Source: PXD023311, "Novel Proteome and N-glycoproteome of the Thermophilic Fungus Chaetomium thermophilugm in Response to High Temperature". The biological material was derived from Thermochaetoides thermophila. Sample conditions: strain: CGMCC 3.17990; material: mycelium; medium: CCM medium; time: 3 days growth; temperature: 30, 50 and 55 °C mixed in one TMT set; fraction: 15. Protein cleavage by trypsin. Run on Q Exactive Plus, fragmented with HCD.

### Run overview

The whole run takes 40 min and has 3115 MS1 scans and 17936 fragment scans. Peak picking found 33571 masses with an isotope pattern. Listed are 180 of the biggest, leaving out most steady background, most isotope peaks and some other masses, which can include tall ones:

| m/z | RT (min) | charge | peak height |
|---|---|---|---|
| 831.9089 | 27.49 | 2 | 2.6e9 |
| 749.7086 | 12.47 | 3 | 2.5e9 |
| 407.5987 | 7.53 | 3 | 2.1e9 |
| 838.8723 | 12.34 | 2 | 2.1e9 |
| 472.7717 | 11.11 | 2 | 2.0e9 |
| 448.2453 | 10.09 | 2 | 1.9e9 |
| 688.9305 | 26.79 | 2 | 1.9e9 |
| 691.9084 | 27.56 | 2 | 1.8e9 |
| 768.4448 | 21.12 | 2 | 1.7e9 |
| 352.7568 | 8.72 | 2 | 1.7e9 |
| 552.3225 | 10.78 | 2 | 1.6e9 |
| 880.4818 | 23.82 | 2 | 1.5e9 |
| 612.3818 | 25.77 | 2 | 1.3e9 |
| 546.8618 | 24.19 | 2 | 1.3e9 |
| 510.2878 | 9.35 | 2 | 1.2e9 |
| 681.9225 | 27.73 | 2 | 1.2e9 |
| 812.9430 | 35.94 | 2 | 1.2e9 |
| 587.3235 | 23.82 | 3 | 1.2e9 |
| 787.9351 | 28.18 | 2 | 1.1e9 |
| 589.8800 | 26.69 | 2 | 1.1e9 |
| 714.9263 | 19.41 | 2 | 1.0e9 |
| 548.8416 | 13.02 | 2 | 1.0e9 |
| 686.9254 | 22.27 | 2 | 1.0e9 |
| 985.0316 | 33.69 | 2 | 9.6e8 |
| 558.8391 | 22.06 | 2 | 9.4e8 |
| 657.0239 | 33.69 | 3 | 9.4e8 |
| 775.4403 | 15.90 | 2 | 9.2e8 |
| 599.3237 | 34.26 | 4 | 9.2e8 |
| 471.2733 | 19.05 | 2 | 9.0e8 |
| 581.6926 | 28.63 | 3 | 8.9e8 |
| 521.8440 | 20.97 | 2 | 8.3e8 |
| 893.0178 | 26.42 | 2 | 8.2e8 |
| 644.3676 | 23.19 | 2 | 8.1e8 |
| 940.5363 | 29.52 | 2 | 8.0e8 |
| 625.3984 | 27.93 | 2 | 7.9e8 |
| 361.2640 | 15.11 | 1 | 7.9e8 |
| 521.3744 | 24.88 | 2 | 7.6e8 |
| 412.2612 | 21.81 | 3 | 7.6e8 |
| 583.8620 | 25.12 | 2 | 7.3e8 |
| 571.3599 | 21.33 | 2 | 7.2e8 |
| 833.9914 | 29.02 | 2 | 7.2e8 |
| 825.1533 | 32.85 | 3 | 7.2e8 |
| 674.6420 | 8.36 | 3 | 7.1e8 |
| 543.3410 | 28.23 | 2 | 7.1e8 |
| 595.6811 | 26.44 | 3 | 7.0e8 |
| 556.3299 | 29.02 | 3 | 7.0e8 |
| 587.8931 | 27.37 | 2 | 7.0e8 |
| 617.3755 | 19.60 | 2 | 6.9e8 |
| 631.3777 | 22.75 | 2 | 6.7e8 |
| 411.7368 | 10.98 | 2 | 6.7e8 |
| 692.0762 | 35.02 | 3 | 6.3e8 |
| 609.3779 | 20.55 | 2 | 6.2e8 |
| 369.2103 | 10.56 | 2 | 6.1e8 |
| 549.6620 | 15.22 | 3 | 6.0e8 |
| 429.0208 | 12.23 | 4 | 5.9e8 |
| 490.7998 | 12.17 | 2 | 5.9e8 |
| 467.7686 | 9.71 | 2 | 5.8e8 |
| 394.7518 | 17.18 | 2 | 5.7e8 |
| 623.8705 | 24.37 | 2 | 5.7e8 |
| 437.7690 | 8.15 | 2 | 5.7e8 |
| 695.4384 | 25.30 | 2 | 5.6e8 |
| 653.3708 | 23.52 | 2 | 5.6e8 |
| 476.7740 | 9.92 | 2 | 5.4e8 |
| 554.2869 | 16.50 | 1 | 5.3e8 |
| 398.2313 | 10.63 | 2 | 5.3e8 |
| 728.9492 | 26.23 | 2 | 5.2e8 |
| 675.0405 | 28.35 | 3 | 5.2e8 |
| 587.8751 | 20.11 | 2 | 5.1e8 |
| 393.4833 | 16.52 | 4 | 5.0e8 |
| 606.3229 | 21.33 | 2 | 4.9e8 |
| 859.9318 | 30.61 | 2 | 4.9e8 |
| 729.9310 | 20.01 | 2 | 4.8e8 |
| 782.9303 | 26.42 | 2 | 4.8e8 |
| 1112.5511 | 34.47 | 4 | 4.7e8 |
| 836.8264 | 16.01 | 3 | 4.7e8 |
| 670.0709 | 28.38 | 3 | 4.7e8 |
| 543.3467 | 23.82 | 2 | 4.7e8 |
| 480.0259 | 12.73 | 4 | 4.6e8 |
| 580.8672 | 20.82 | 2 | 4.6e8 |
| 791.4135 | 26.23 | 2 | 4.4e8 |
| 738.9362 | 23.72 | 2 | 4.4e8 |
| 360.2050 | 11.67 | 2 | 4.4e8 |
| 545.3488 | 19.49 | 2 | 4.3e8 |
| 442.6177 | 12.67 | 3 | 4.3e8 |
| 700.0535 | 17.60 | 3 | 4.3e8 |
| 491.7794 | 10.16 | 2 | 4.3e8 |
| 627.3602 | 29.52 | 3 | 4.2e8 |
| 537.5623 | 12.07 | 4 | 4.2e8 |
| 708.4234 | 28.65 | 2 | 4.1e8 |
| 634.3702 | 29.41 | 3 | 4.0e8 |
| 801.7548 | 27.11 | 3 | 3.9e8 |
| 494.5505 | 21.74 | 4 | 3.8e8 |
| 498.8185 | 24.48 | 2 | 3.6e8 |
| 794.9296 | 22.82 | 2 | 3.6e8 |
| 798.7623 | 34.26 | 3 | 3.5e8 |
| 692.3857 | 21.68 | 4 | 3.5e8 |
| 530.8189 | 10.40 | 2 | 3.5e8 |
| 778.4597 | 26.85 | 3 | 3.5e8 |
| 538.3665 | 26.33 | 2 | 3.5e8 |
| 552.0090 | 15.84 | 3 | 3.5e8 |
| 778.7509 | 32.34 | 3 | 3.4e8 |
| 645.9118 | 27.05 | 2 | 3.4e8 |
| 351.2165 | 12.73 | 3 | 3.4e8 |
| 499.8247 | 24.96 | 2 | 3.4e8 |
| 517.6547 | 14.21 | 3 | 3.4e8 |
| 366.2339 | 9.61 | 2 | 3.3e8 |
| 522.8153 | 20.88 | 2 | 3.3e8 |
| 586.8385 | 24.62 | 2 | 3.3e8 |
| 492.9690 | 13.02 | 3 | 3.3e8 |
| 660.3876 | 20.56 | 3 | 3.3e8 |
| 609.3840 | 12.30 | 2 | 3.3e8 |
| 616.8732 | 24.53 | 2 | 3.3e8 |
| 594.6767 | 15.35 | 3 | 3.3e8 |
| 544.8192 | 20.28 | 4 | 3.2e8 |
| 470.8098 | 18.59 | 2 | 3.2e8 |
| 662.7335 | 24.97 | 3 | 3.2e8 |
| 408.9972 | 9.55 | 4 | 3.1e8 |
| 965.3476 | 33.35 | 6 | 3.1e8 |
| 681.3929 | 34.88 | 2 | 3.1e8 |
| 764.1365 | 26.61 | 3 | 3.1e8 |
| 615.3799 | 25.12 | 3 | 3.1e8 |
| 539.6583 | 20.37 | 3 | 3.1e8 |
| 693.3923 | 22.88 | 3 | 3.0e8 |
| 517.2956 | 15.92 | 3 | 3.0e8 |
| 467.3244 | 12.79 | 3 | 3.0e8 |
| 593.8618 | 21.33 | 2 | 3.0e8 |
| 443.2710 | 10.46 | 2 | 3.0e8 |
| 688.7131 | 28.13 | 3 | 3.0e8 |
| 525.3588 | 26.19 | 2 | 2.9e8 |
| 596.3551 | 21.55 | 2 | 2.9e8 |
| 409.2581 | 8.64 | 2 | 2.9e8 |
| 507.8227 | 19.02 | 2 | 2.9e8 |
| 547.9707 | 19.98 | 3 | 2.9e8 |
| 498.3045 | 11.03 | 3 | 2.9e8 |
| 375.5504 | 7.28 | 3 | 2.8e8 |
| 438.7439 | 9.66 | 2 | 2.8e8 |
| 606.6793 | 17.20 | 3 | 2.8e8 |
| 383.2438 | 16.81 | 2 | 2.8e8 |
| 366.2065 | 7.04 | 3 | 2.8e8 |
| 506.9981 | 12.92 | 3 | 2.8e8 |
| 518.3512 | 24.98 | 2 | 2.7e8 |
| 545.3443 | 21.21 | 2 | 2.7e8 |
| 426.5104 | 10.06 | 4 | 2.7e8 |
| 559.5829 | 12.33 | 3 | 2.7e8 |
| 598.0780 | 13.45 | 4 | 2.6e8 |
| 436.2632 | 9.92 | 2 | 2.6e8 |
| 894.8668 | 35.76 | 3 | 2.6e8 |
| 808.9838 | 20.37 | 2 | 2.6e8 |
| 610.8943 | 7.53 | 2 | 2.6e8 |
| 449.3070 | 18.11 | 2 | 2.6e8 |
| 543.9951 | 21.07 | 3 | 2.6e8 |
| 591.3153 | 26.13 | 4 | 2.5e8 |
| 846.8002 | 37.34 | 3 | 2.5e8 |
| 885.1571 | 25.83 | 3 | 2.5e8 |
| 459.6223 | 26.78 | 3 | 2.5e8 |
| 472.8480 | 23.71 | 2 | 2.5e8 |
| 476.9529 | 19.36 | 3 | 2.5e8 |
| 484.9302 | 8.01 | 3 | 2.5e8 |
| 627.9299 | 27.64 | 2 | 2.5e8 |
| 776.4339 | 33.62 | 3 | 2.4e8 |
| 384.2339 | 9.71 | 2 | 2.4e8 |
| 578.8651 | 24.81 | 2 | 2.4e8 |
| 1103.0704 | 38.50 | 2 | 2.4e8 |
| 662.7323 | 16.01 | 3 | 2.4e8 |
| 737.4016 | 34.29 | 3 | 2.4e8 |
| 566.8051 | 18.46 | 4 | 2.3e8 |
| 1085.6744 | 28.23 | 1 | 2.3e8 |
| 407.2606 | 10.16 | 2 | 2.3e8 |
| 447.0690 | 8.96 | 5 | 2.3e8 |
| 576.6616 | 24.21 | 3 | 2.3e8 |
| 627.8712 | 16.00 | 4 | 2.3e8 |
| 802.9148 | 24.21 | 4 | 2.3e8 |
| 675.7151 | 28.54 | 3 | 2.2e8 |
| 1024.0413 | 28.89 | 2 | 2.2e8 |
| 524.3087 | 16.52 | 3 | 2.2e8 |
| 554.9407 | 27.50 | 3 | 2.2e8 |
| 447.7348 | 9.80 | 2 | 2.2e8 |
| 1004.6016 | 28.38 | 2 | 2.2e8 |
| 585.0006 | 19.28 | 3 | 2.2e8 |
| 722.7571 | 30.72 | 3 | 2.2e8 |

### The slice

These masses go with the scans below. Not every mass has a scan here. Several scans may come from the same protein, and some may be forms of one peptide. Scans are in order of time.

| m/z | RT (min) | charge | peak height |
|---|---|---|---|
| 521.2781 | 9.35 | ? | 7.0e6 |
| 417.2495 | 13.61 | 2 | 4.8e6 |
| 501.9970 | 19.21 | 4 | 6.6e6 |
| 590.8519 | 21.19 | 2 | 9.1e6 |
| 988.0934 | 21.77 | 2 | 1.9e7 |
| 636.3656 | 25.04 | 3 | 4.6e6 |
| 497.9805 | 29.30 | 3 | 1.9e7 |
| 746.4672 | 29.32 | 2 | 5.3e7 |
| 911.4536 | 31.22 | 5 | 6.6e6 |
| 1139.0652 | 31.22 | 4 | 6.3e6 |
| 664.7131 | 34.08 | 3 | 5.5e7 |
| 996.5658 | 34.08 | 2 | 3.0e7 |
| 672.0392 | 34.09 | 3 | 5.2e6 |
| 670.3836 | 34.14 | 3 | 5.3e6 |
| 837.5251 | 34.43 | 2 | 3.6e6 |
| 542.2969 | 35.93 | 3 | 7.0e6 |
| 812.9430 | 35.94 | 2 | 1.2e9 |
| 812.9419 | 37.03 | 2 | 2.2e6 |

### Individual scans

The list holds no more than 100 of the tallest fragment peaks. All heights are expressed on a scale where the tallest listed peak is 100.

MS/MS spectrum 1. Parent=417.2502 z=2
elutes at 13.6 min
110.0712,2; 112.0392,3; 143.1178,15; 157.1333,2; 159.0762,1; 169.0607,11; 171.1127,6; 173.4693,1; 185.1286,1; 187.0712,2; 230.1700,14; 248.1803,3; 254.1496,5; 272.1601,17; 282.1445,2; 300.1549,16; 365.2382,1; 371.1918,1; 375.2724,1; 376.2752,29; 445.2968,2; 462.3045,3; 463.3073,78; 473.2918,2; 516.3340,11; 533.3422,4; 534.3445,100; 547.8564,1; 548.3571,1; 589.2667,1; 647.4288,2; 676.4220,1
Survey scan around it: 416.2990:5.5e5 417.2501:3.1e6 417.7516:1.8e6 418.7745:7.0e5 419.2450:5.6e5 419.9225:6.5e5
Hits: no confident match

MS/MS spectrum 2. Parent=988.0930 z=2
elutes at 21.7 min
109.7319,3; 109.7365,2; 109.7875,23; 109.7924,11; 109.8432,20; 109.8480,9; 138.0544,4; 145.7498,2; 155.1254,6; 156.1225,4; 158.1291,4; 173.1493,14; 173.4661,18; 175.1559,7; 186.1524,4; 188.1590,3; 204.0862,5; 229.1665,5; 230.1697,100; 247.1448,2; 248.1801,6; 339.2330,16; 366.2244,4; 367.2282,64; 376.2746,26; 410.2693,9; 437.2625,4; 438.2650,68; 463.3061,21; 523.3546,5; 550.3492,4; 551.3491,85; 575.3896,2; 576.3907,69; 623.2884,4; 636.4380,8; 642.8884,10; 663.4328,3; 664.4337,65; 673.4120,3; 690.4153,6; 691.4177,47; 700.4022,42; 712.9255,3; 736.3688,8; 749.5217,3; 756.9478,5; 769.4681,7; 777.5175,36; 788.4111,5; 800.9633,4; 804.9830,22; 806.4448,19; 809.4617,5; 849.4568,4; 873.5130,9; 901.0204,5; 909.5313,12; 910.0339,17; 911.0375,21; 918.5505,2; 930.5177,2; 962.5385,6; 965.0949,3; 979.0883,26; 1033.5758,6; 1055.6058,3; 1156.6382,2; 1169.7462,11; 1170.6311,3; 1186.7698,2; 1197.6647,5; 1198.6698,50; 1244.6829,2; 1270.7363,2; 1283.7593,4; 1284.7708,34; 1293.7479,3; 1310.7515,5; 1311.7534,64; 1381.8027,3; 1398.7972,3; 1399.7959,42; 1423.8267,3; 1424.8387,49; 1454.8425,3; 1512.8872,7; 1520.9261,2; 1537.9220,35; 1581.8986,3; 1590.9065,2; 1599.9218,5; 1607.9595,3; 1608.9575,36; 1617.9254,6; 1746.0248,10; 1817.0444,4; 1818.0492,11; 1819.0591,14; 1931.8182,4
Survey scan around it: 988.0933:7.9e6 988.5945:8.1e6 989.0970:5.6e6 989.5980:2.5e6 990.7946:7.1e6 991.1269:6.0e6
Hits: not identified

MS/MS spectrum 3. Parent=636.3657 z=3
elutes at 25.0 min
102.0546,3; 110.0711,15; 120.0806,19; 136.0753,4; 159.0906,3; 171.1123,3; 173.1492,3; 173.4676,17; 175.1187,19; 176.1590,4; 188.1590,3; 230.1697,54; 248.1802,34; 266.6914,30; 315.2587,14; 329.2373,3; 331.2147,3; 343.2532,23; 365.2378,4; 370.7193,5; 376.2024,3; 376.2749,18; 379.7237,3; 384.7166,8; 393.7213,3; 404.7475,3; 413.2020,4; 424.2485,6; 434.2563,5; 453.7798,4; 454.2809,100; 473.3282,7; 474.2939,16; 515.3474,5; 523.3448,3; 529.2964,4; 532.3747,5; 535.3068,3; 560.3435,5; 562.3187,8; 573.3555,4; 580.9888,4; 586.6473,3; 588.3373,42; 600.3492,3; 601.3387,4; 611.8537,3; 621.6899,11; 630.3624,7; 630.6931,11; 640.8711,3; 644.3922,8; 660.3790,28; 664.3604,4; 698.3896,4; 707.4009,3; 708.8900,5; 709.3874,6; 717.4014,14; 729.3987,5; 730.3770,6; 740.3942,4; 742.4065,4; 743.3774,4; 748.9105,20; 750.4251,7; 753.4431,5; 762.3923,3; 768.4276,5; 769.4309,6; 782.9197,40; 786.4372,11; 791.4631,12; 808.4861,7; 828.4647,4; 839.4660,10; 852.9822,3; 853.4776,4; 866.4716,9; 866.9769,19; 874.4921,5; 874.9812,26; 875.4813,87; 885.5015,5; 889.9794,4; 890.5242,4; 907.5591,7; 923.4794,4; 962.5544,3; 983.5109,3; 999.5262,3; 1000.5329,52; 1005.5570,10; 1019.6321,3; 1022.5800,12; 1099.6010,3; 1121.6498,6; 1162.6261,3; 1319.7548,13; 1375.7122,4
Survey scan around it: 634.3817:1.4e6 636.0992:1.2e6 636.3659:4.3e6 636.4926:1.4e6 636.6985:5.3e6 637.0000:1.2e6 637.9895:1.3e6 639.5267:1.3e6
Hits:
1) (+229.16)-IMNPTVDVFEK(+229.16)R, probability 0.99
From: O-acetylhomoserine aminocarboxypropyltransferase (CTHT_0008580, G0S034, Chaetomium thermophilum)
Peaks accounted for: 102.0546 [imm E]; 120.0806 [imm F]; 175.1187 [y1+]; 230.1697 [intact tag]; 266.6914 [y2++]; 315.2587 [a1+]; 331.2147 [y3++]; 343.2532 [b1+]; 404.7475 [y4++]; 413.2020 [internal PTVD]; 454.2809 [y5++]; 474.2939 [b2+]; 515.3474 [y2-NH3+]; 532.3747 [y2+]; 560.3435 [a3+]; 588.3373 [b3+]; 611.8537 [y8++]; 630.3624 [prec-H2O+++]; 630.6931 [prec-NH3+++]; 644.3922 [y3-NH3+]; 660.3790 [y9++]; 708.8900 [y10-NH3++]; 709.3874 [y10-NH3++ M+1]; 717.4014 [y10++]; 768.4276 [b5-H2O+]; 782.9197 [y11++]; 786.4372 [b5+]; 791.4631 [y4-NH3+]; 808.4861 [y4+]; 885.5015 [b6+]; 890.5242 [y5-NH3+]; 907.5591 [y5+]; 983.5109 [b7-NH3+]; 1000.5329 [b7+]; 1005.5570 [y6-NH3+]; 1022.5800 [y6+]; 1099.6010 [b8+]; 1121.6498 [y7+]; 1319.7548 [y9+]; 1375.7122 [b10+]

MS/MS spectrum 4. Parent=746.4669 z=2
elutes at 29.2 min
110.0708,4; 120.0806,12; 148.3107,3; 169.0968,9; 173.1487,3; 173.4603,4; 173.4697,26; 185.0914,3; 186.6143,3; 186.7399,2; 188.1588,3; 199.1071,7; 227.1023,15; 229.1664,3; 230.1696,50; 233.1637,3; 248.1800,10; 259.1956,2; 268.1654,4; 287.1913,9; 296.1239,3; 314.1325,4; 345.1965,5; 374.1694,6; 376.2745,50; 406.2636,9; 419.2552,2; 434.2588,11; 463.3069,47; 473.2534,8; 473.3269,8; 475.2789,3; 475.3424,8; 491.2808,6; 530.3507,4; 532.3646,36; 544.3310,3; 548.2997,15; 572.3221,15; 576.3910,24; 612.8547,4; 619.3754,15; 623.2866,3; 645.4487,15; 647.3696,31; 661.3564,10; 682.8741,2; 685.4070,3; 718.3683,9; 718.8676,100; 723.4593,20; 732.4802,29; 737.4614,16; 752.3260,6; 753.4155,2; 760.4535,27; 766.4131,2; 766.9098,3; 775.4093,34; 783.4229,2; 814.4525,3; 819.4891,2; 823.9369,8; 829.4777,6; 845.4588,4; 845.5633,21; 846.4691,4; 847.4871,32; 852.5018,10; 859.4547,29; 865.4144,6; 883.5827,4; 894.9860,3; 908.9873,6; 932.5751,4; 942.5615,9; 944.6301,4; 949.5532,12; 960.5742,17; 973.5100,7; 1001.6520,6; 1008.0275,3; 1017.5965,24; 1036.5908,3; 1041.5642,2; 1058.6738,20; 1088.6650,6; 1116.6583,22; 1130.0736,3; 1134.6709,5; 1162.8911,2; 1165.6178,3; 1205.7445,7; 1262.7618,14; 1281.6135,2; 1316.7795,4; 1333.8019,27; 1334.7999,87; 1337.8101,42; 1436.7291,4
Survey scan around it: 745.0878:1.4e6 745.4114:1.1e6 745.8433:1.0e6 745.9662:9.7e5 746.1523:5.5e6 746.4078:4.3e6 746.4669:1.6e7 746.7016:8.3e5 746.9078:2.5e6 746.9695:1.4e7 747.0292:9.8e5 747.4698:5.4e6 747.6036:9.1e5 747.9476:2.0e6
Hits:
1) (+229.16)-GFGGVLSIGVK(+229.16), probability 0.99
From: O-acetylhomoserine aminocarboxypropyltransferase (CTHT_0008580, G0S034, Chaetomium thermophilum)
Peaks accounted for: 120.0806 [imm F]; 230.1696 [intact tag]; 259.1956 [a1+]; 287.1913 [b1+]; 376.2745 [y1+]; 406.2636 [a2+]; 434.2588 [b2+]; 475.3424 [y2+]; 491.2808 [b3+]; 532.3646 [y3+]; 548.2997 [b4+]; 619.3754 [a5+]; 645.4487 [y4+]; 647.3696 [b5+]; 732.4802 [y5+]; 737.4614 [prec-H2O++]; 760.4535 [b6+]; 819.4891 [a7+]; 829.4777 [b7-H2O+]; 845.5633 [y6+]; 847.4871 [b7+]; 932.5751 [a8+]; 942.5615 [b8-H2O+]; 944.6301 [y7+]; 960.5742 [b8+]; 1001.6520 [y8+]; 1017.5965 [b9+]; 1058.6738 [y9+]; 1088.6650 [a10+]; 1116.6583 [b10+]; 1205.7445 [y10+]

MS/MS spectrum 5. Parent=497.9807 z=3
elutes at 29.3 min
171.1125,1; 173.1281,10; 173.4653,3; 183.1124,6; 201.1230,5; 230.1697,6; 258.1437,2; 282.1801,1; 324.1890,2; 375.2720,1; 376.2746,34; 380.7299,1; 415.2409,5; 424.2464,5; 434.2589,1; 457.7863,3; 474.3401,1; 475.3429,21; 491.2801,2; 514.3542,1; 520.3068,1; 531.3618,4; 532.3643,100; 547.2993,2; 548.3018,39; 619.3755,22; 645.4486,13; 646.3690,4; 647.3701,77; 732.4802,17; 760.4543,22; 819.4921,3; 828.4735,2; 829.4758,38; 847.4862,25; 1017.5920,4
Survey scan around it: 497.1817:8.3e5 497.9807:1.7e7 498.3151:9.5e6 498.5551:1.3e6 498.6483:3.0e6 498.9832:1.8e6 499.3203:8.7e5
The same neutral mass as scan 4, in a different charge state and at about the same time. The peaks in common include that scan's b6+, b7+, b9+, y1+, y2+, y3+, y4+ and y5+.
Hits:
1) (+229.16)-GFGGVLSIGVK(+229.16), probability 0.99
From: O-acetylhomoserine aminocarboxypropyltransferase (CTHT_0008580, G0S034, Chaetomium thermophilum)
Peaks accounted for: 171.1125 [internal IG]; 173.1281 [internal LS-CO]; 183.1124 [internal LS-H2O]; 201.1230 [internal LS]; 230.1697 [intact tag]; 258.1437 [internal SIG]; 376.2746 [y1+]; 434.2589 [b2+]; 475.3429 [y2+]; 491.2801 [b3+]; 514.3542 [y3-H2O+]; 520.3068 [a4+]; 532.3643 [y3+]; 548.3018 [b4+]; 619.3755 [a5+]; 645.4486 [y4+]; 647.3701 [b5+]; 732.4802 [y5+]; 760.4543 [b6+]; 819.4921 [a7+]; 829.4758 [b7-H2O+]; 847.4862 [b7+]; 1017.5920 [b9+]

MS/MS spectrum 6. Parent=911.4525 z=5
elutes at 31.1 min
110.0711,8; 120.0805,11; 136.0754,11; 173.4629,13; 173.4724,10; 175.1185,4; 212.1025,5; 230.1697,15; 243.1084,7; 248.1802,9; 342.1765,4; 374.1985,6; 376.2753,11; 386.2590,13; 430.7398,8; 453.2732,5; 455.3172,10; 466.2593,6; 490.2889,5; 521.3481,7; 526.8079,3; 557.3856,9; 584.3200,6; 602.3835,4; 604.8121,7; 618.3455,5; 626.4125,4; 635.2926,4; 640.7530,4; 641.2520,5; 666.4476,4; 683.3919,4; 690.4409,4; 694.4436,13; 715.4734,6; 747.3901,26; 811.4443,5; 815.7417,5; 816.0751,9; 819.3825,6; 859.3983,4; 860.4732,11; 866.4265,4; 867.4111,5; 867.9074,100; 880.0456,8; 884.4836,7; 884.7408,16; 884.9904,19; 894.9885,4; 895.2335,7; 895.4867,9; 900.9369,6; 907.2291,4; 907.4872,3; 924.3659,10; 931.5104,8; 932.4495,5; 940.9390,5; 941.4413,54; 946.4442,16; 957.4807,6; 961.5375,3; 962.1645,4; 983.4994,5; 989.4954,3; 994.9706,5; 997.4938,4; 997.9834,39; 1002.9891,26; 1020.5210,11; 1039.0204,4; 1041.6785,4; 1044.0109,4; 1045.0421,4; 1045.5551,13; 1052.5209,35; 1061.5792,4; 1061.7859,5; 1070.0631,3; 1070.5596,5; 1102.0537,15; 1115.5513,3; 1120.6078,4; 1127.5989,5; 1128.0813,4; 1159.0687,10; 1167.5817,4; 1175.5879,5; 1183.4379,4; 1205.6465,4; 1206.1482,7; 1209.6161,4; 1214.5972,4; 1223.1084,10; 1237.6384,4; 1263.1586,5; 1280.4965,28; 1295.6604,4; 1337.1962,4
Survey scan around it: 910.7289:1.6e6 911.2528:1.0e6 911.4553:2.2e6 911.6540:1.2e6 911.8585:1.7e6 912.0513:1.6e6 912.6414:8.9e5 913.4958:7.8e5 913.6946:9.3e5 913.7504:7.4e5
Hits:
1) (+229.16)-M(+15.99)IQELANYGIDTHC(+57.02)IVVNQLLFPK(+229.16)PGSDC(+57.02)EQC(+57.02)TAR via the M+1 peak, probability 0.95
From: Arsenite translocating ATPase-like protein (CTHT_0061710, G0SFE0, Chaetomium thermophilum)
Peaks accounted for: 110.0711 [imm H]; 120.0805 [imm F]; 136.0754 [imm Y]; 175.1185 [y1+]; 230.1697 [intact tag]; 243.1084 [internal NQ]; 342.1765 [internal VNQ]; 455.3172 [internal PK(+229.16)]; 490.2889 [b2+]; 602.3835 [internal FPK(+229.16)]; 618.3455 [b3+]; 635.2926 [y5+]; 640.7530 [y11++]; 641.2520 [y11++ M+1]; 683.3919 [b4-CH4SO+]; 715.4734 [internal LFPK(+229.16)]; 747.3901 [b4+]; 811.4443 [internal PK(+229.16)PGSD]; 819.3825 [y12++]; 859.3983 [y13-NH3++]; 860.4732 [b5+]; 866.4265 [b13++]; 867.9074 [y13++]; 924.3659 [y7+]; 931.5104 [b6+]; 941.4413 [y14++]; 946.4442 [b14++]; 997.9834 [y15++]; 1002.9891 [b15++]; 1044.0109 [b16-NH3++]; 1045.5551 [b7+]; 1052.5209 [b16++]; 1102.0537 [b17++]; 1115.5513 [y27+++]; 1159.0687 [b18++]; 1183.4379 [y10+]; 1214.5972 [b19-NH3++]; 1223.1084 [b19++]; 1280.4965 [y11+]

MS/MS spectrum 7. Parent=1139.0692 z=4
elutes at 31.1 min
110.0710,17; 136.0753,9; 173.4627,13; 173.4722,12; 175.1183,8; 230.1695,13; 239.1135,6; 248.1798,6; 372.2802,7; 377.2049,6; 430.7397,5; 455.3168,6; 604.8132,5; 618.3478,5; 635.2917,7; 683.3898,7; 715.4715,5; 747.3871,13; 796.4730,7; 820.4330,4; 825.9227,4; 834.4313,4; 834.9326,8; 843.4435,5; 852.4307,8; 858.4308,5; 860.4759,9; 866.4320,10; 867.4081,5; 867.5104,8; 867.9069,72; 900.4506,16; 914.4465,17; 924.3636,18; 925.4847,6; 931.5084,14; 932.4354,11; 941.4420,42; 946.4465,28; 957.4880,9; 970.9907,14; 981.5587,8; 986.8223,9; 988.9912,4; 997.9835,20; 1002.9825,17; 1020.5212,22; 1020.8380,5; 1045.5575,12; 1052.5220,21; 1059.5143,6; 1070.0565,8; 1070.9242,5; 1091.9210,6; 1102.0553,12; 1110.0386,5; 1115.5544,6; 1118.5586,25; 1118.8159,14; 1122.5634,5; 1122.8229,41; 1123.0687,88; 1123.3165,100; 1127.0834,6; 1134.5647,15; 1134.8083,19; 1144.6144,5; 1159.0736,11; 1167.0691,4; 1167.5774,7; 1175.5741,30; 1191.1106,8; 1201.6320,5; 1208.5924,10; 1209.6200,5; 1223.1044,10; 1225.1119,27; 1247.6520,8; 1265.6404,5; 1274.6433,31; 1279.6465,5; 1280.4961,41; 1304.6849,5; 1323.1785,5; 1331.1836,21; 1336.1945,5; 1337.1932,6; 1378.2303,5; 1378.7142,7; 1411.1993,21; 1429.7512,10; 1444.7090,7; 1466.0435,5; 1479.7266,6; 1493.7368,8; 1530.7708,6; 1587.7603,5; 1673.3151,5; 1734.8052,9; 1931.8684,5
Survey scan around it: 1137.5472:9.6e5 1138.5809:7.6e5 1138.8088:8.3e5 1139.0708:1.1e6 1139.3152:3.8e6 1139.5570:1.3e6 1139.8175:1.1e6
Hits:
1) (+229.16)-M(+15.99)IQELANYGIDTHC(+57.02)IVVNQLLFPK(+229.16)PGSDC(+57.02)EQC(+57.02)TAR via the M+1 peak, probability 0.99
From: Arsenite translocating ATPase-like protein (CTHT_0061710, G0SFE0, Chaetomium thermophilum)
Peaks accounted for: 110.0710 [imm H]; 136.0753 [imm Y]; 175.1183 [y1+]; 230.1695 [intact tag]; 239.1135 [internal TH]; 377.2049 [b1+]; 455.3168 [internal PK(+229.16)]; 618.3478 [b3+]; 635.2917 [y5+]; 683.3898 [b4-CH4SO+]; 715.4715 [internal LFPK(+229.16)]; 747.3871 [b4+]; 796.4730 [b5-CH4SO+]; 843.4435 [b5-NH3+]; 860.4759 [b5+]; 866.4320 [b13++]; 867.5104 [b6-CH4SO+]; 867.9069 [y13++]; 924.3636 [y7+]; 931.5084 [b6+]; 932.4354 [y14-H2O++]; 941.4420 [y14++]; 946.4465 [b14++]; 981.5587 [b7-CH4SO+]; 986.8223 [y23+++]; 997.9835 [y15++]; 1002.9825 [b15++]; 1045.5575 [b7+]; 1052.5220 [b16++]; 1102.0553 [b17++]; 1110.0386 [y17-NH3++]; 1115.5544 [y27+++]; 1118.5586 [y17++]; 1122.8229 [prec-CH4SO++++]; 1123.0687 [prec-CH4SO++++ M+1]; 1123.3165 [prec-CH4SO++++ M+2]; 1134.5647 [prec-NH3++++]; 1134.8083 [prec-NH3++++ M+1]; 1144.6144 [b8-CH4SO+]; 1159.0736 [b18++]; 1167.0691 [y18-NH3++]; 1167.5774 [y18-NH3++ M+1]; 1175.5741 [y18++]; 1201.6320 [b9-CH4SO+]; 1223.1044 [b19++]; 1225.1119 [y19++]; 1265.6404 [b9+]; 1274.6433 [y20++]; 1279.6465 [b20++]; 1280.4961 [y11+]; 1331.1836 [y21++]; 1336.1945 [b21++]; 1378.7142 [b10+]; 1411.1993 [y22++]; 1429.7512 [b11-CH4SO+]; 1479.7266 [y23++]; 1493.7368 [b11+]; 1587.7603 [y25++]; 1734.8052 [y13+]

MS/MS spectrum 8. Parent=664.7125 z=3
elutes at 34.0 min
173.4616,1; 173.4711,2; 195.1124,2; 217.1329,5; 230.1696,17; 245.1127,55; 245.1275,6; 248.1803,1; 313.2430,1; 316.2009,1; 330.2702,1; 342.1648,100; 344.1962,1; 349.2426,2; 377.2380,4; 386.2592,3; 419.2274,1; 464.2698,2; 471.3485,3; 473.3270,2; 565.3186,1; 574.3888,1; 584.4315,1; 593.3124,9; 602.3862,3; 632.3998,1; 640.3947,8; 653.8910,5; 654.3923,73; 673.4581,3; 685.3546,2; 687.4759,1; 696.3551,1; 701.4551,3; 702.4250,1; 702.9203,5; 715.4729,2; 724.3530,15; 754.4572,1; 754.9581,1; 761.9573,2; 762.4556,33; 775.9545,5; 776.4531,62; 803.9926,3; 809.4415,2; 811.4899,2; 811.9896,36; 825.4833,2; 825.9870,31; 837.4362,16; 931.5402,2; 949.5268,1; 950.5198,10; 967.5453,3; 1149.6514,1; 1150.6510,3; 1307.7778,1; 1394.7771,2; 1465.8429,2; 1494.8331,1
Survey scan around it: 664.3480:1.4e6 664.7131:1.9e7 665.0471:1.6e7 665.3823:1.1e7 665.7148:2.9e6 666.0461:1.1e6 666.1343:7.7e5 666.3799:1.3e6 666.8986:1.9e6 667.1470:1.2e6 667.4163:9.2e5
Hits:
1) (+229.16)-FSEMLIK(+229.16)PFVPPE, probability 0.99
From: Arsenite translocating ATPase-like protein (CTHT_0061710, G0SFE0, Chaetomium thermophilum)
Peaks accounted for: 195.1124 [internal PP]; 217.1329 [internal PF-CO]; 230.1696 [intact tag]; 245.1127 [y2+]; 245.1275 [internal PF]; 342.1648 [y3+]; 344.1962 [internal PFV]; 349.2426 [a1+]; 377.2380 [b1+]; 464.2698 [b2+]; 471.3485 [internal IK(+229.16)]; 565.3186 [a3+]; 584.4315 [internal LIK(+229.16)]; 593.3124 [b3+]; 602.3862 [internal K(+229.16)PF]; 654.3923 [b7++]; 685.3546 [y6+]; 696.3551 [a4+]; 701.4551 [internal K(+229.16)PFV]; 702.9203 [b8++]; 715.4729 [internal MLIK(+229.16)]; 724.3530 [b4+]; 776.4531 [b9++]; 809.4415 [a5+]; 825.9870 [b10++]; 837.4362 [b5+]; 950.5198 [b6+]; 1307.7778 [b7+]

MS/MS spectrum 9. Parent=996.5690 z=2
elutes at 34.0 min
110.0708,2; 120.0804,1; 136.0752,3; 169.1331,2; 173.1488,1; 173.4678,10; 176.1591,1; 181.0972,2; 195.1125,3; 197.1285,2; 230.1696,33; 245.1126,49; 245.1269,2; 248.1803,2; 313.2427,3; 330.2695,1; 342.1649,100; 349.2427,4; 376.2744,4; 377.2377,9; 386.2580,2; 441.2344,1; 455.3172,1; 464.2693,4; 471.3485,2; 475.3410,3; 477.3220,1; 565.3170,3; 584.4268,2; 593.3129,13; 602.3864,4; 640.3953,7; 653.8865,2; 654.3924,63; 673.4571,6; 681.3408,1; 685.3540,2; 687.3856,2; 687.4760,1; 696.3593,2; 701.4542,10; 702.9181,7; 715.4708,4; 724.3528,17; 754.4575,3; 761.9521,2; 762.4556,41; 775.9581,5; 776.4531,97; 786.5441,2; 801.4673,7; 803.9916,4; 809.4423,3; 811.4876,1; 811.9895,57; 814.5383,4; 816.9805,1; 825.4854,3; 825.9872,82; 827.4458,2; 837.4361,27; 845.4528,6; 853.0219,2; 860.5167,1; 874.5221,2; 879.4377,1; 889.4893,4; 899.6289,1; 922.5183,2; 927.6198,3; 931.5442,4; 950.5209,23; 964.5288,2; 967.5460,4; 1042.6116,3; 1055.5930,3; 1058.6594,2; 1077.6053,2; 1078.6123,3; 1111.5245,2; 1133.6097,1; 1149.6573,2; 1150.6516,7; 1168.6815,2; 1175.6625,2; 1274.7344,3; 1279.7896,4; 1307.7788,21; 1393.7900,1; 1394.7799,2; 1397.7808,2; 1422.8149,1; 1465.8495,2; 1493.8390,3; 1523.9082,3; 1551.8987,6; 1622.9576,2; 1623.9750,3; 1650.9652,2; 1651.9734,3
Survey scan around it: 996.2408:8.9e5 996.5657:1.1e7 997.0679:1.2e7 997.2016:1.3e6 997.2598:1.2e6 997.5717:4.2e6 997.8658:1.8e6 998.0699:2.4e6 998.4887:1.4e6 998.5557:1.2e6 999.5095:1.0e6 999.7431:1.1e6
The same neutral mass as scan 8, at another charge and at about the same time. The peaks in common include scan 8's b7+, b7++, b8++, b9++, b10++, y2+, y3+ and y6+.
Hits:
1) (+229.16)-FSEMLIK(+229.16)PFVPPE, probability 0.99
From: Arsenite translocating ATPase-like protein (CTHT_0061710, G0SFE0, Chaetomium thermophilum)
Peaks accounted for: 120.0804 [imm F]; 169.1331 [internal VP-CO]; 195.1125 [internal PP]; 197.1285 [internal VP]; 230.1696 [intact tag]; 245.1126 [y2+]; 245.1269 [internal PF]; 342.1649 [y3+]; 349.2427 [a1+]; 377.2377 [b1+]; 441.2344 [y4+]; 455.3172 [internal K(+229.16)P]; 464.2693 [b2+]; 471.3485 [internal IK(+229.16)]; 565.3170 [a3+]; 593.3129 [b3+]; 602.3864 [internal K(+229.16)PF]; 654.3924 [b7++]; 685.3540 [y6+]; 696.3593 [a4+]; 701.4542 [internal K(+229.16)PFV]; 702.9181 [b8++]; 715.4708 [internal MLIK(+229.16)]; 724.3528 [b4+]; 776.4531 [b9++]; 809.4423 [a5+]; 816.9805 [b10-H2O++]; 825.9872 [b10++]; 837.4361 [b5+]; 950.5209 [b6+]; 1042.6116 [y7+]; 1279.7896 [a7+]; 1307.7788 [b7+]; 1523.9082 [a9+]; 1551.8987 [b9+]; 1650.9652 [b10+]; 1651.9734 [b10+ M+1]

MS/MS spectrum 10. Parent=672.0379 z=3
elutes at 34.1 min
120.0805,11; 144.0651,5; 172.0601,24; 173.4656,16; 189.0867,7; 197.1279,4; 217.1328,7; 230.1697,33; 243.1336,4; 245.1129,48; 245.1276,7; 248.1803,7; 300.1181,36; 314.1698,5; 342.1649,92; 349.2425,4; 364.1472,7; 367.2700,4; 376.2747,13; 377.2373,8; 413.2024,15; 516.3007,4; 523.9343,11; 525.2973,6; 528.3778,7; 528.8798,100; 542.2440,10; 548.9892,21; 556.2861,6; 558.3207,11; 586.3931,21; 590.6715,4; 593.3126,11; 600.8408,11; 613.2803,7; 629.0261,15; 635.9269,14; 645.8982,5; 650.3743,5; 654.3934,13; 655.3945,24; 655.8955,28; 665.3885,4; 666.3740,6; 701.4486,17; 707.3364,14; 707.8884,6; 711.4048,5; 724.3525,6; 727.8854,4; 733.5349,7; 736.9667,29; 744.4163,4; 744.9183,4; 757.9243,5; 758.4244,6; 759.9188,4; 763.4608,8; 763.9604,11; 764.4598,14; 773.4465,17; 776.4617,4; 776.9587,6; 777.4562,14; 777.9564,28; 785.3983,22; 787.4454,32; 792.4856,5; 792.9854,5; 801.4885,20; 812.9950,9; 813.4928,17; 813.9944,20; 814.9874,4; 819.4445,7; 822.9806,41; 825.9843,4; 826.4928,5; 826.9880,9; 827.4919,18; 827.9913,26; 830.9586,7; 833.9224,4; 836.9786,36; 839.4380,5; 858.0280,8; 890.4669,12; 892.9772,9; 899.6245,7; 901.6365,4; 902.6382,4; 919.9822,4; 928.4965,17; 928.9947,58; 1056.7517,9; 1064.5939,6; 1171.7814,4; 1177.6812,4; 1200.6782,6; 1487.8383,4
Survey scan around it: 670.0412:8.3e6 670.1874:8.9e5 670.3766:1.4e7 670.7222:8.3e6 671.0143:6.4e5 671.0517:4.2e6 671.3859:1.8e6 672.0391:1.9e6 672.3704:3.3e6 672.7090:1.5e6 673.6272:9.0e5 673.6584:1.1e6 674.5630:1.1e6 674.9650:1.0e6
Hits: no reliable match

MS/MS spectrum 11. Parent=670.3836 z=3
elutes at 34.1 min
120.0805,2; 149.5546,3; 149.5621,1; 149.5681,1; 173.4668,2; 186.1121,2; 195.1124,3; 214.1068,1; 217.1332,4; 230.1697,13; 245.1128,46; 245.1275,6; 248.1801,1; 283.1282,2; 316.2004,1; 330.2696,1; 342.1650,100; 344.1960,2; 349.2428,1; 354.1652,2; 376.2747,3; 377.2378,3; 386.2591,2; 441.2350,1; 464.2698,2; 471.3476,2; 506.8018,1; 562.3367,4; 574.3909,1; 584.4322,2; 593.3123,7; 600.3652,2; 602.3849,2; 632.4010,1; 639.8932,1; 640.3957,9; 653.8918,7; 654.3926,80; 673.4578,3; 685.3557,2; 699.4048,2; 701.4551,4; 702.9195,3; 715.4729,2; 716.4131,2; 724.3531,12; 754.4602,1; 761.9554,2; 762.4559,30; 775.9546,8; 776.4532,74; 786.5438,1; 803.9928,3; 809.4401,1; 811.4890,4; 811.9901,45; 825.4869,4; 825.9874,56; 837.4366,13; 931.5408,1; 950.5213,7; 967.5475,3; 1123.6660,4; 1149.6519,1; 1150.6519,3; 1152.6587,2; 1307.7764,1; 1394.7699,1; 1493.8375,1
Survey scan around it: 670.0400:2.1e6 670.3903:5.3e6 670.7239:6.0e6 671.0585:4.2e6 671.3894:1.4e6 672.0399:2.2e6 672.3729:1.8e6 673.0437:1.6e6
Hits:
1) (+229.16)-FSEMLIK(+229.16)PFVP(+15.99)PE via the M+1 peak, probability 0.50
2) (+229.16)-FSEMLIK(+229.16)P(+15.99)FVPPE via the M+1 peak, probability 0.40
From: Arsenite translocating ATPase-like protein (CTHT_0061710, G0SFE0, Chaetomium thermophilum)
Peaks accounted for (top candidate): 120.0805 [imm F]; 217.1332 [internal PF-CO]; 230.1697 [intact tag]; 245.1128 [y2+]; 245.1275 [internal PF]; 344.1960 [internal PFV]; 349.2428 [a1+]; 377.2378 [b1+]; 464.2698 [b2+]; 471.3476 [internal IK(+229.16)]; 584.4322 [internal LIK(+229.16)]; 593.3123 [b3+]; 602.3849 [internal K(+229.16)PF]; 654.3926 [b7++]; 699.4048 [y10-H2O++]; 701.4551 [internal K(+229.16)PFV]; 702.9195 [b8++]; 715.4729 [internal MLIK(+229.16)]; 724.3531 [b4+]; 776.4532 [b9++]; 809.4401 [a5+]; 825.9874 [b10++]; 837.4366 [b5+]; 950.5213 [b6+]; 1307.7764 [b7+]

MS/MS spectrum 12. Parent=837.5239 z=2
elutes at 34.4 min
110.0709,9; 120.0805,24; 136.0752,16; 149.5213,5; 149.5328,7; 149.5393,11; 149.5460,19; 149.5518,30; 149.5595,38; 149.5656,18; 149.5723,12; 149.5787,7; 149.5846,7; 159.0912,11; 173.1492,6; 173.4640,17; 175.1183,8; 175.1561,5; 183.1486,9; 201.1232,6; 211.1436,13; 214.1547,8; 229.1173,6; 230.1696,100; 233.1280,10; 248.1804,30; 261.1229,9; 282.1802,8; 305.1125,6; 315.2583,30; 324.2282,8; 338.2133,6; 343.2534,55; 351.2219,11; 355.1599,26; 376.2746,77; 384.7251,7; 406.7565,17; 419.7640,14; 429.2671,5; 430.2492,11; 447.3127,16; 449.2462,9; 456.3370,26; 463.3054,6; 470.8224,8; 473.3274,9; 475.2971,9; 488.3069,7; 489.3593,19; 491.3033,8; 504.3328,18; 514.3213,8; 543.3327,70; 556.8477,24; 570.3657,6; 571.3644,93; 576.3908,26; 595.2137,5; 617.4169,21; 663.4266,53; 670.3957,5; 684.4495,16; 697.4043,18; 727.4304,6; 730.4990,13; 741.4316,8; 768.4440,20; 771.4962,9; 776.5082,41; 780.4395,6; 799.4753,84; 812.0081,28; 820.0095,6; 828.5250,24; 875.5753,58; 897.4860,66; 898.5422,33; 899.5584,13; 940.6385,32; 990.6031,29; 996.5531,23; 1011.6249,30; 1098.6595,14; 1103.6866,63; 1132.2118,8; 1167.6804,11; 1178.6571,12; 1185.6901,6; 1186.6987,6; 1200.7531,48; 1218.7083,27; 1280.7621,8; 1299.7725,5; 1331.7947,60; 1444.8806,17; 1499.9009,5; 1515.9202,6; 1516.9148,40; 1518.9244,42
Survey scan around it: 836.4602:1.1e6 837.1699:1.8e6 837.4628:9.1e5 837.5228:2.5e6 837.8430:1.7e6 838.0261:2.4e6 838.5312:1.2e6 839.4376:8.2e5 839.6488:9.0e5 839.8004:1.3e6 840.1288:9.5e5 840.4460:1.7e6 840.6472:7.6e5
Hits:
1) (+229.16)-ILDLDVISSLK(+229.16), probability 0.99
From: Synthetase-like protein (CTHT_0039770, G0S4D3, Chaetomium thermophilum)
Peaks accounted for: 201.1232 [internal IS]; 229.1173 [internal LD]; 230.1696 [intact tag]; 315.2583 [a1+]; 343.2534 [b1+]; 376.2746 [y1+]; 456.3370 [b2+]; 489.3593 [y2+]; 571.3644 [b3+]; 576.3908 [y3+]; 663.4266 [y4+]; 684.4495 [b4+]; 776.5082 [y5+]; 799.4753 [b5+]; 828.5250 [prec-H2O++]; 875.5753 [y6+]; 898.5422 [b6+]; 990.6031 [y7+]; 1011.6249 [b7+]; 1098.6595 [b8+]; 1103.6866 [y8+]; 1167.6804 [b9-H2O+]; 1185.6901 [b9+]; 1186.6987 [b9+ M+1]; 1218.7083 [y9+]; 1280.7621 [b10-H2O+]; 1331.7947 [y10+]

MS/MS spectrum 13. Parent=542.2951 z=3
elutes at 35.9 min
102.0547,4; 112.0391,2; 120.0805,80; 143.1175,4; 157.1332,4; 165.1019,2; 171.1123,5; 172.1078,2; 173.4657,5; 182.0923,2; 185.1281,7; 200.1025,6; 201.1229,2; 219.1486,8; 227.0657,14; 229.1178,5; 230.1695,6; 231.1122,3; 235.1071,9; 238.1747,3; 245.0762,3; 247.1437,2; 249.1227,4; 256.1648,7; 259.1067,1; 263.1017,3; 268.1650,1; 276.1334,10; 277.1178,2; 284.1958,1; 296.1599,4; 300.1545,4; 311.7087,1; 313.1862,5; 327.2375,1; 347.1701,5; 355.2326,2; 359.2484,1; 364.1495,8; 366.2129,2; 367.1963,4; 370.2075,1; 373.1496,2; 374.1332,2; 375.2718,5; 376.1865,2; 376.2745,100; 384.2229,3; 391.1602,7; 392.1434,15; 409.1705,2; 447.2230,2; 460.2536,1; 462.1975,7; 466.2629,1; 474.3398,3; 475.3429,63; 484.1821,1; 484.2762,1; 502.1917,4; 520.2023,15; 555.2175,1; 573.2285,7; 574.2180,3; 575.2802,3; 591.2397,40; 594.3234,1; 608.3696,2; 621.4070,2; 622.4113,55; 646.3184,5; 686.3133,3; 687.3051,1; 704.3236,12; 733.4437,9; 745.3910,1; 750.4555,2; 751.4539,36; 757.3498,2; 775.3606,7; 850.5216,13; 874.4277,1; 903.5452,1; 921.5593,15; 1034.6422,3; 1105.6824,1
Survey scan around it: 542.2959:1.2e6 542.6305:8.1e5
Hits:
1) (+42.01)-SDFQAIAVEFVK(+229.16), probability 0.99
From: Nuclear transport factor 2 (CTHT_0042790, G0SAM3, Chaetomium thermophilum)
Peaks accounted for: 102.0547 [a1+]; 120.0805 [imm F]; 143.1175 [internal AV-CO]; 157.1332 [internal AI-CO]; 171.1123 [internal AV]; 172.1078 [internal QA-CO]; 185.1281 [internal AI]; 200.1025 [internal QA]; 201.1229 [internal VE-CO]; 219.1486 [internal FV-CO]; 227.0657 [b2-H2O+]; 229.1178 [internal VE]; 230.1695 [intact tag]; 235.1071 [internal DF-CO]; 238.1747 [y2++]; 245.0762 [b2+]; 247.1437 [internal FV]; 249.1227 [internal EF-CO]; 256.1648 [internal AIA]; 259.1067 [internal EF-H2O]; 263.1017 [internal DF]; 276.1334 [internal FQ]; 277.1178 [internal EF]; 284.1958 [internal IAV]; 300.1545 [internal AVE]; 311.7087 [y3++]; 313.1862 [internal QAI]; 347.1701 [internal FQA]; 355.2326 [internal AIAV]; 359.2484 [y1-NH3+]; 364.1495 [a3+]; 374.1332 [b3-H2O+]; 376.1865 [internal VEF]; 376.2745 [y1+]; 384.2229 [internal QAIA]; 391.1602 [internal DFQ]; 392.1434 [b3+]; 447.2230 [internal AVEF]; 460.2536 [internal FQAI]; 462.1975 [internal DFQA]; 475.3429 [y2+]; 502.1917 [b4-H2O+]; 520.2023 [b4+]; 573.2285 [b5-H2O+]; 574.2180 [b5-NH3+]; 591.2397 [b5+]; 608.3696 [y9-H2O++]; 622.4113 [y3+]; 686.3133 [b6-H2O+]; 704.3236 [b6+]; 733.4437 [y4-H2O+]; 751.4539 [y4+]; 757.3498 [b7-H2O+]; 775.3606 [b7+]; 850.5216 [y5+]; 874.4277 [b8+]; 903.5452 [y6-H2O+]; 921.5593 [y6+]; 1034.6422 [y7+]; 1105.6824 [y8+]

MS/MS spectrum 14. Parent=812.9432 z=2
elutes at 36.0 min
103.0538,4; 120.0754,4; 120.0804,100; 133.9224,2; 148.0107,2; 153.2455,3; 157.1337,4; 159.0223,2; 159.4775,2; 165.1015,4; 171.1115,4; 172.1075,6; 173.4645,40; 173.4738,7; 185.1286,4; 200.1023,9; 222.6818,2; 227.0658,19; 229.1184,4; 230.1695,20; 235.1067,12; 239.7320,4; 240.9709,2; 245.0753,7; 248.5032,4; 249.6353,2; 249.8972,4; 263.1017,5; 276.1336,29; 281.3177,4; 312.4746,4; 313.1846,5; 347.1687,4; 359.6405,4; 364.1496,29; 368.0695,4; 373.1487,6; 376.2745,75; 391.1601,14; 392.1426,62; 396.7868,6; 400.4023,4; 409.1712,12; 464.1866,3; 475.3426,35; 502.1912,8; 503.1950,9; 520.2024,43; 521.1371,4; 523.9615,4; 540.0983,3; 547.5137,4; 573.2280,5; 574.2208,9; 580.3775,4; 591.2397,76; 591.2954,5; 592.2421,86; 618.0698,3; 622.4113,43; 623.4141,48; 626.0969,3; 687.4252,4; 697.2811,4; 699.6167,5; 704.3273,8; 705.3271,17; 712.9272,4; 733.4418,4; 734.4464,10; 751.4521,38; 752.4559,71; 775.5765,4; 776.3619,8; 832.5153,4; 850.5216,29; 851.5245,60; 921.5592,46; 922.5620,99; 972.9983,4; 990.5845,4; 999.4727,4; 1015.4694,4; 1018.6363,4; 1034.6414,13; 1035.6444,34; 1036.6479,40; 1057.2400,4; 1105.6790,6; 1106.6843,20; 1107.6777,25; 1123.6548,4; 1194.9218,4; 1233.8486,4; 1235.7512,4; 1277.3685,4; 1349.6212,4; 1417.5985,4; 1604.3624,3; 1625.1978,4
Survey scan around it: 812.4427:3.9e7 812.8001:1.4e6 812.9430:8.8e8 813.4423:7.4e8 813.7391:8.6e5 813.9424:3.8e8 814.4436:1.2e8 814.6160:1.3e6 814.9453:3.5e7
The same neutral mass as scan 13, at another charge and at about the same time. The peaks in common include that scan's y1+, y2+, y3+, y4+, y5+, y6+, y7+ and y8+.
Hits:
1) (+42.01)-SDFQAIAVEFVK(+229.16), probability 0.99
From: Nuclear transport factor 2 (CTHT_0042790, G0SAM3, Chaetomium thermophilum)
Peaks accounted for: 120.0804 [imm F]; 157.1337 [internal AI-CO]; 171.1115 [internal AV]; 172.1075 [internal QA-CO]; 185.1286 [internal AI]; 200.1023 [internal QA]; 227.0658 [b2-H2O+]; 229.1184 [internal VE]; 230.1695 [intact tag]; 235.1067 [internal DF-CO]; 245.0753 [b2+]; 263.1017 [internal DF]; 276.1336 [internal FQ]; 313.1846 [internal QAI]; 347.1687 [internal FQA]; 364.1496 [a3+]; 376.2745 [y1+]; 391.1601 [internal DFQ]; 392.1426 [b3+]; 475.3426 [y2+]; 502.1912 [b4-H2O+]; 520.2024 [b4+]; 573.2280 [b5-H2O+]; 591.2397 [b5+]; 622.4113 [y3+]; 704.3273 [b6+]; 733.4418 [y4-H2O+]; 751.4521 [y4+]; 832.5153 [y5-H2O+]; 850.5216 [y5+]; 921.5592 [y6+]; 1034.6414 [y7+]; 1105.6790 [y8+]

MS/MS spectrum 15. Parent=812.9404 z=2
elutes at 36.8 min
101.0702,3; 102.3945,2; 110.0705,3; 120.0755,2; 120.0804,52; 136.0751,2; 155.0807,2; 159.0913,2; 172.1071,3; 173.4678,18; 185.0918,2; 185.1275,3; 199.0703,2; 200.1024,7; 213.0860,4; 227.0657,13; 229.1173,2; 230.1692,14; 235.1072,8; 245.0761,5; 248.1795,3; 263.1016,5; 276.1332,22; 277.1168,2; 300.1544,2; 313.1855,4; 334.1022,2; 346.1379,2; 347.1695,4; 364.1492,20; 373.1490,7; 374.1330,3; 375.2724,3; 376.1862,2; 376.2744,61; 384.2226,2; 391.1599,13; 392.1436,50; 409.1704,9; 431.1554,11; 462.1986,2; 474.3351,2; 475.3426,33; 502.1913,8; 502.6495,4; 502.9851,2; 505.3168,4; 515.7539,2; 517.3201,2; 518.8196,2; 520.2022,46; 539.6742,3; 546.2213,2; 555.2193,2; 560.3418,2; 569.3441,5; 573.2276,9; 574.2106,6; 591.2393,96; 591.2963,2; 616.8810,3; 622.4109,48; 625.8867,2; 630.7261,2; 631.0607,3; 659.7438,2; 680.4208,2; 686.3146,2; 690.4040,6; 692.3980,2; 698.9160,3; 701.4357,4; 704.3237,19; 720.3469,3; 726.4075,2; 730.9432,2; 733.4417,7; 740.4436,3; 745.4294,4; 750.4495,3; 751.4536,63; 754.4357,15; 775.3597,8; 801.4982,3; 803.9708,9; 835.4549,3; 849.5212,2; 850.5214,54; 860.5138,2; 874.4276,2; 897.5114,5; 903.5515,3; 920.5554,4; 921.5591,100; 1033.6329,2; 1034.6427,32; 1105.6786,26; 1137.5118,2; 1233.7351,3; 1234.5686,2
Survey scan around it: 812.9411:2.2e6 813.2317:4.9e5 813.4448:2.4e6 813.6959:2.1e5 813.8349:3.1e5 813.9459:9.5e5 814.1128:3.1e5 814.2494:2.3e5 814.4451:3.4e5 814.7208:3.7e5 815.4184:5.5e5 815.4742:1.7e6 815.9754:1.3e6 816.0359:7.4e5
The same neutral mass as scan 13, at another charge. Recurring here: that scan's y1+, y2+, y3+, y4+, y5+, y6+, y7+ and y8+.
Hits:
1) (+42.01)-SDFQAIAVEFVK(+229.16), probability 0.99
From: Nuclear transport factor 2 (CTHT_0042790, G0SAM3, Chaetomium thermophilum)
Peaks accounted for: 101.0702 [imm Q]; 120.0804 [imm F]; 172.1071 [internal QA-CO]; 185.1275 [internal AI]; 200.1024 [internal QA]; 227.0657 [b2-H2O+]; 229.1173 [internal VE]; 230.1692 [intact tag]; 235.1072 [internal DF-CO]; 245.0761 [b2+]; 263.1016 [internal DF]; 276.1332 [internal FQ]; 277.1168 [internal EF]; 300.1544 [internal AVE]; 313.1855 [internal QAI]; 347.1695 [internal FQA]; 364.1492 [a3+]; 374.1330 [b3-H2O+]; 376.1862 [internal VEF]; 376.2744 [y1+]; 384.2226 [internal QAIA]; 391.1599 [internal DFQ]; 392.1436 [b3+]; 462.1986 [internal DFQA]; 475.3426 [y2+]; 502.1913 [b4-H2O+]; 520.2022 [b4+]; 573.2276 [b5-H2O+]; 574.2106 [b5-NH3+]; 591.2393 [b5+]; 622.4109 [y3+]; 686.3146 [b6-H2O+]; 704.3237 [b6+]; 733.4417 [y4-H2O+]; 751.4536 [y4+]; 775.3597 [b7+]; 850.5214 [y5+]; 874.4276 [b8+]; 903.5515 [y6-H2O+]; 921.5591 [y6+]; 1034.6427 [y7+]; 1105.6786 [y8+]; 1233.7351 [y9+]

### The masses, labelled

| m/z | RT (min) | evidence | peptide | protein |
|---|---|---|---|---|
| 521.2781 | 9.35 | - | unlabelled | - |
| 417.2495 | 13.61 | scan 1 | unlabelled | - |
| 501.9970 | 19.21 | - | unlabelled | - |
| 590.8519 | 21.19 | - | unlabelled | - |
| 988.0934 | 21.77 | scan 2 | unlabelled | - |
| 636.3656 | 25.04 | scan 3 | (+229.16)-IMNPTVDVFEK(+229.16)R | O-acetylhomoserine aminocarboxypropyltransferase (G0S034) |
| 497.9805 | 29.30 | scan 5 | (+229.16)-GFGGVLSIGVK(+229.16) | O-acetylhomoserine aminocarboxypropyltransferase (G0S034) |
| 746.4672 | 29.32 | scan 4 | (+229.16)-GFGGVLSIGVK(+229.16) | O-acetylhomoserine aminocarboxypropyltransferase (G0S034) |
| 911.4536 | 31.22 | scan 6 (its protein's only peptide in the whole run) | (+229.16)-M(+15.99)IQELANYGIDTHC(+57.02)IVVNQLLFPK(+229.16)PGSDC(+57.02)EQC(+57.02)TAR via the M+1 peak | Arsenite translocating ATPase-like protein (G0SFE0) (rests on one peptide) |
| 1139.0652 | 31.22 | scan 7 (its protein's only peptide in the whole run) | (+229.16)-M(+15.99)IQELANYGIDTHC(+57.02)IVVNQLLFPK(+229.16)PGSDC(+57.02)EQC(+57.02)TAR via the M+1 peak | Arsenite translocating ATPase-like protein (G0SFE0) (rests on one peptide) |
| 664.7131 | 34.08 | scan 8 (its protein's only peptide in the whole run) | (+229.16)-FSEMLIK(+229.16)PFVPPE | Arsenite translocating ATPase-like protein (G0SFE0) (rests on one peptide) |
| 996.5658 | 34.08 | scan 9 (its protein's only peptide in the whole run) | (+229.16)-FSEMLIK(+229.16)PFVPPE | Arsenite translocating ATPase-like protein (G0SFE0) (rests on one peptide) |
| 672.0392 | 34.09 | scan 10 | unlabelled | - |
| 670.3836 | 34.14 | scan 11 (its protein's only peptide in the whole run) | (+229.16)-FSEMLIK(+229.16)PFVP(+15.99)PE via the M+1 peak (site uncertain) | Arsenite translocating ATPase-like protein (G0SFE0) (rests on one peptide) |
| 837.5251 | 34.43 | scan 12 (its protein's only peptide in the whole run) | (+229.16)-ILDLDVISSLK(+229.16) | Synthetase-like protein (G0S4D3) (rests on one peptide) |
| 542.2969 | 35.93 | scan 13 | (+42.01)-SDFQAIAVEFVK(+229.16) | Nuclear transport factor 2 (G0SAM3) |
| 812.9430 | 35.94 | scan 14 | (+42.01)-SDFQAIAVEFVK(+229.16) | Nuclear transport factor 2 (G0SAM3) |
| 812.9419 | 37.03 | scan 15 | (+42.01)-SDFQAIAVEFVK(+229.16) | Nuclear transport factor 2 (G0SAM3) |

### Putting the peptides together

- Scans 3, 4 and 5: 2 peptides of O-acetylhomoserine aminocarboxypropyltransferase (CTHT_0008580, G0S034, Chaetomium thermophilum). These scans cover residues 60-71 and 341-351 of its 439 residues.
- Scans 6, 7, 8, 9 and 11: 2 peptides of Arsenite translocating ATPase-like protein (CTHT_0061710, G0SFE0, Chaetomium thermophilum). These scans cover residues 253-287 and 327-339 of its 339 residues.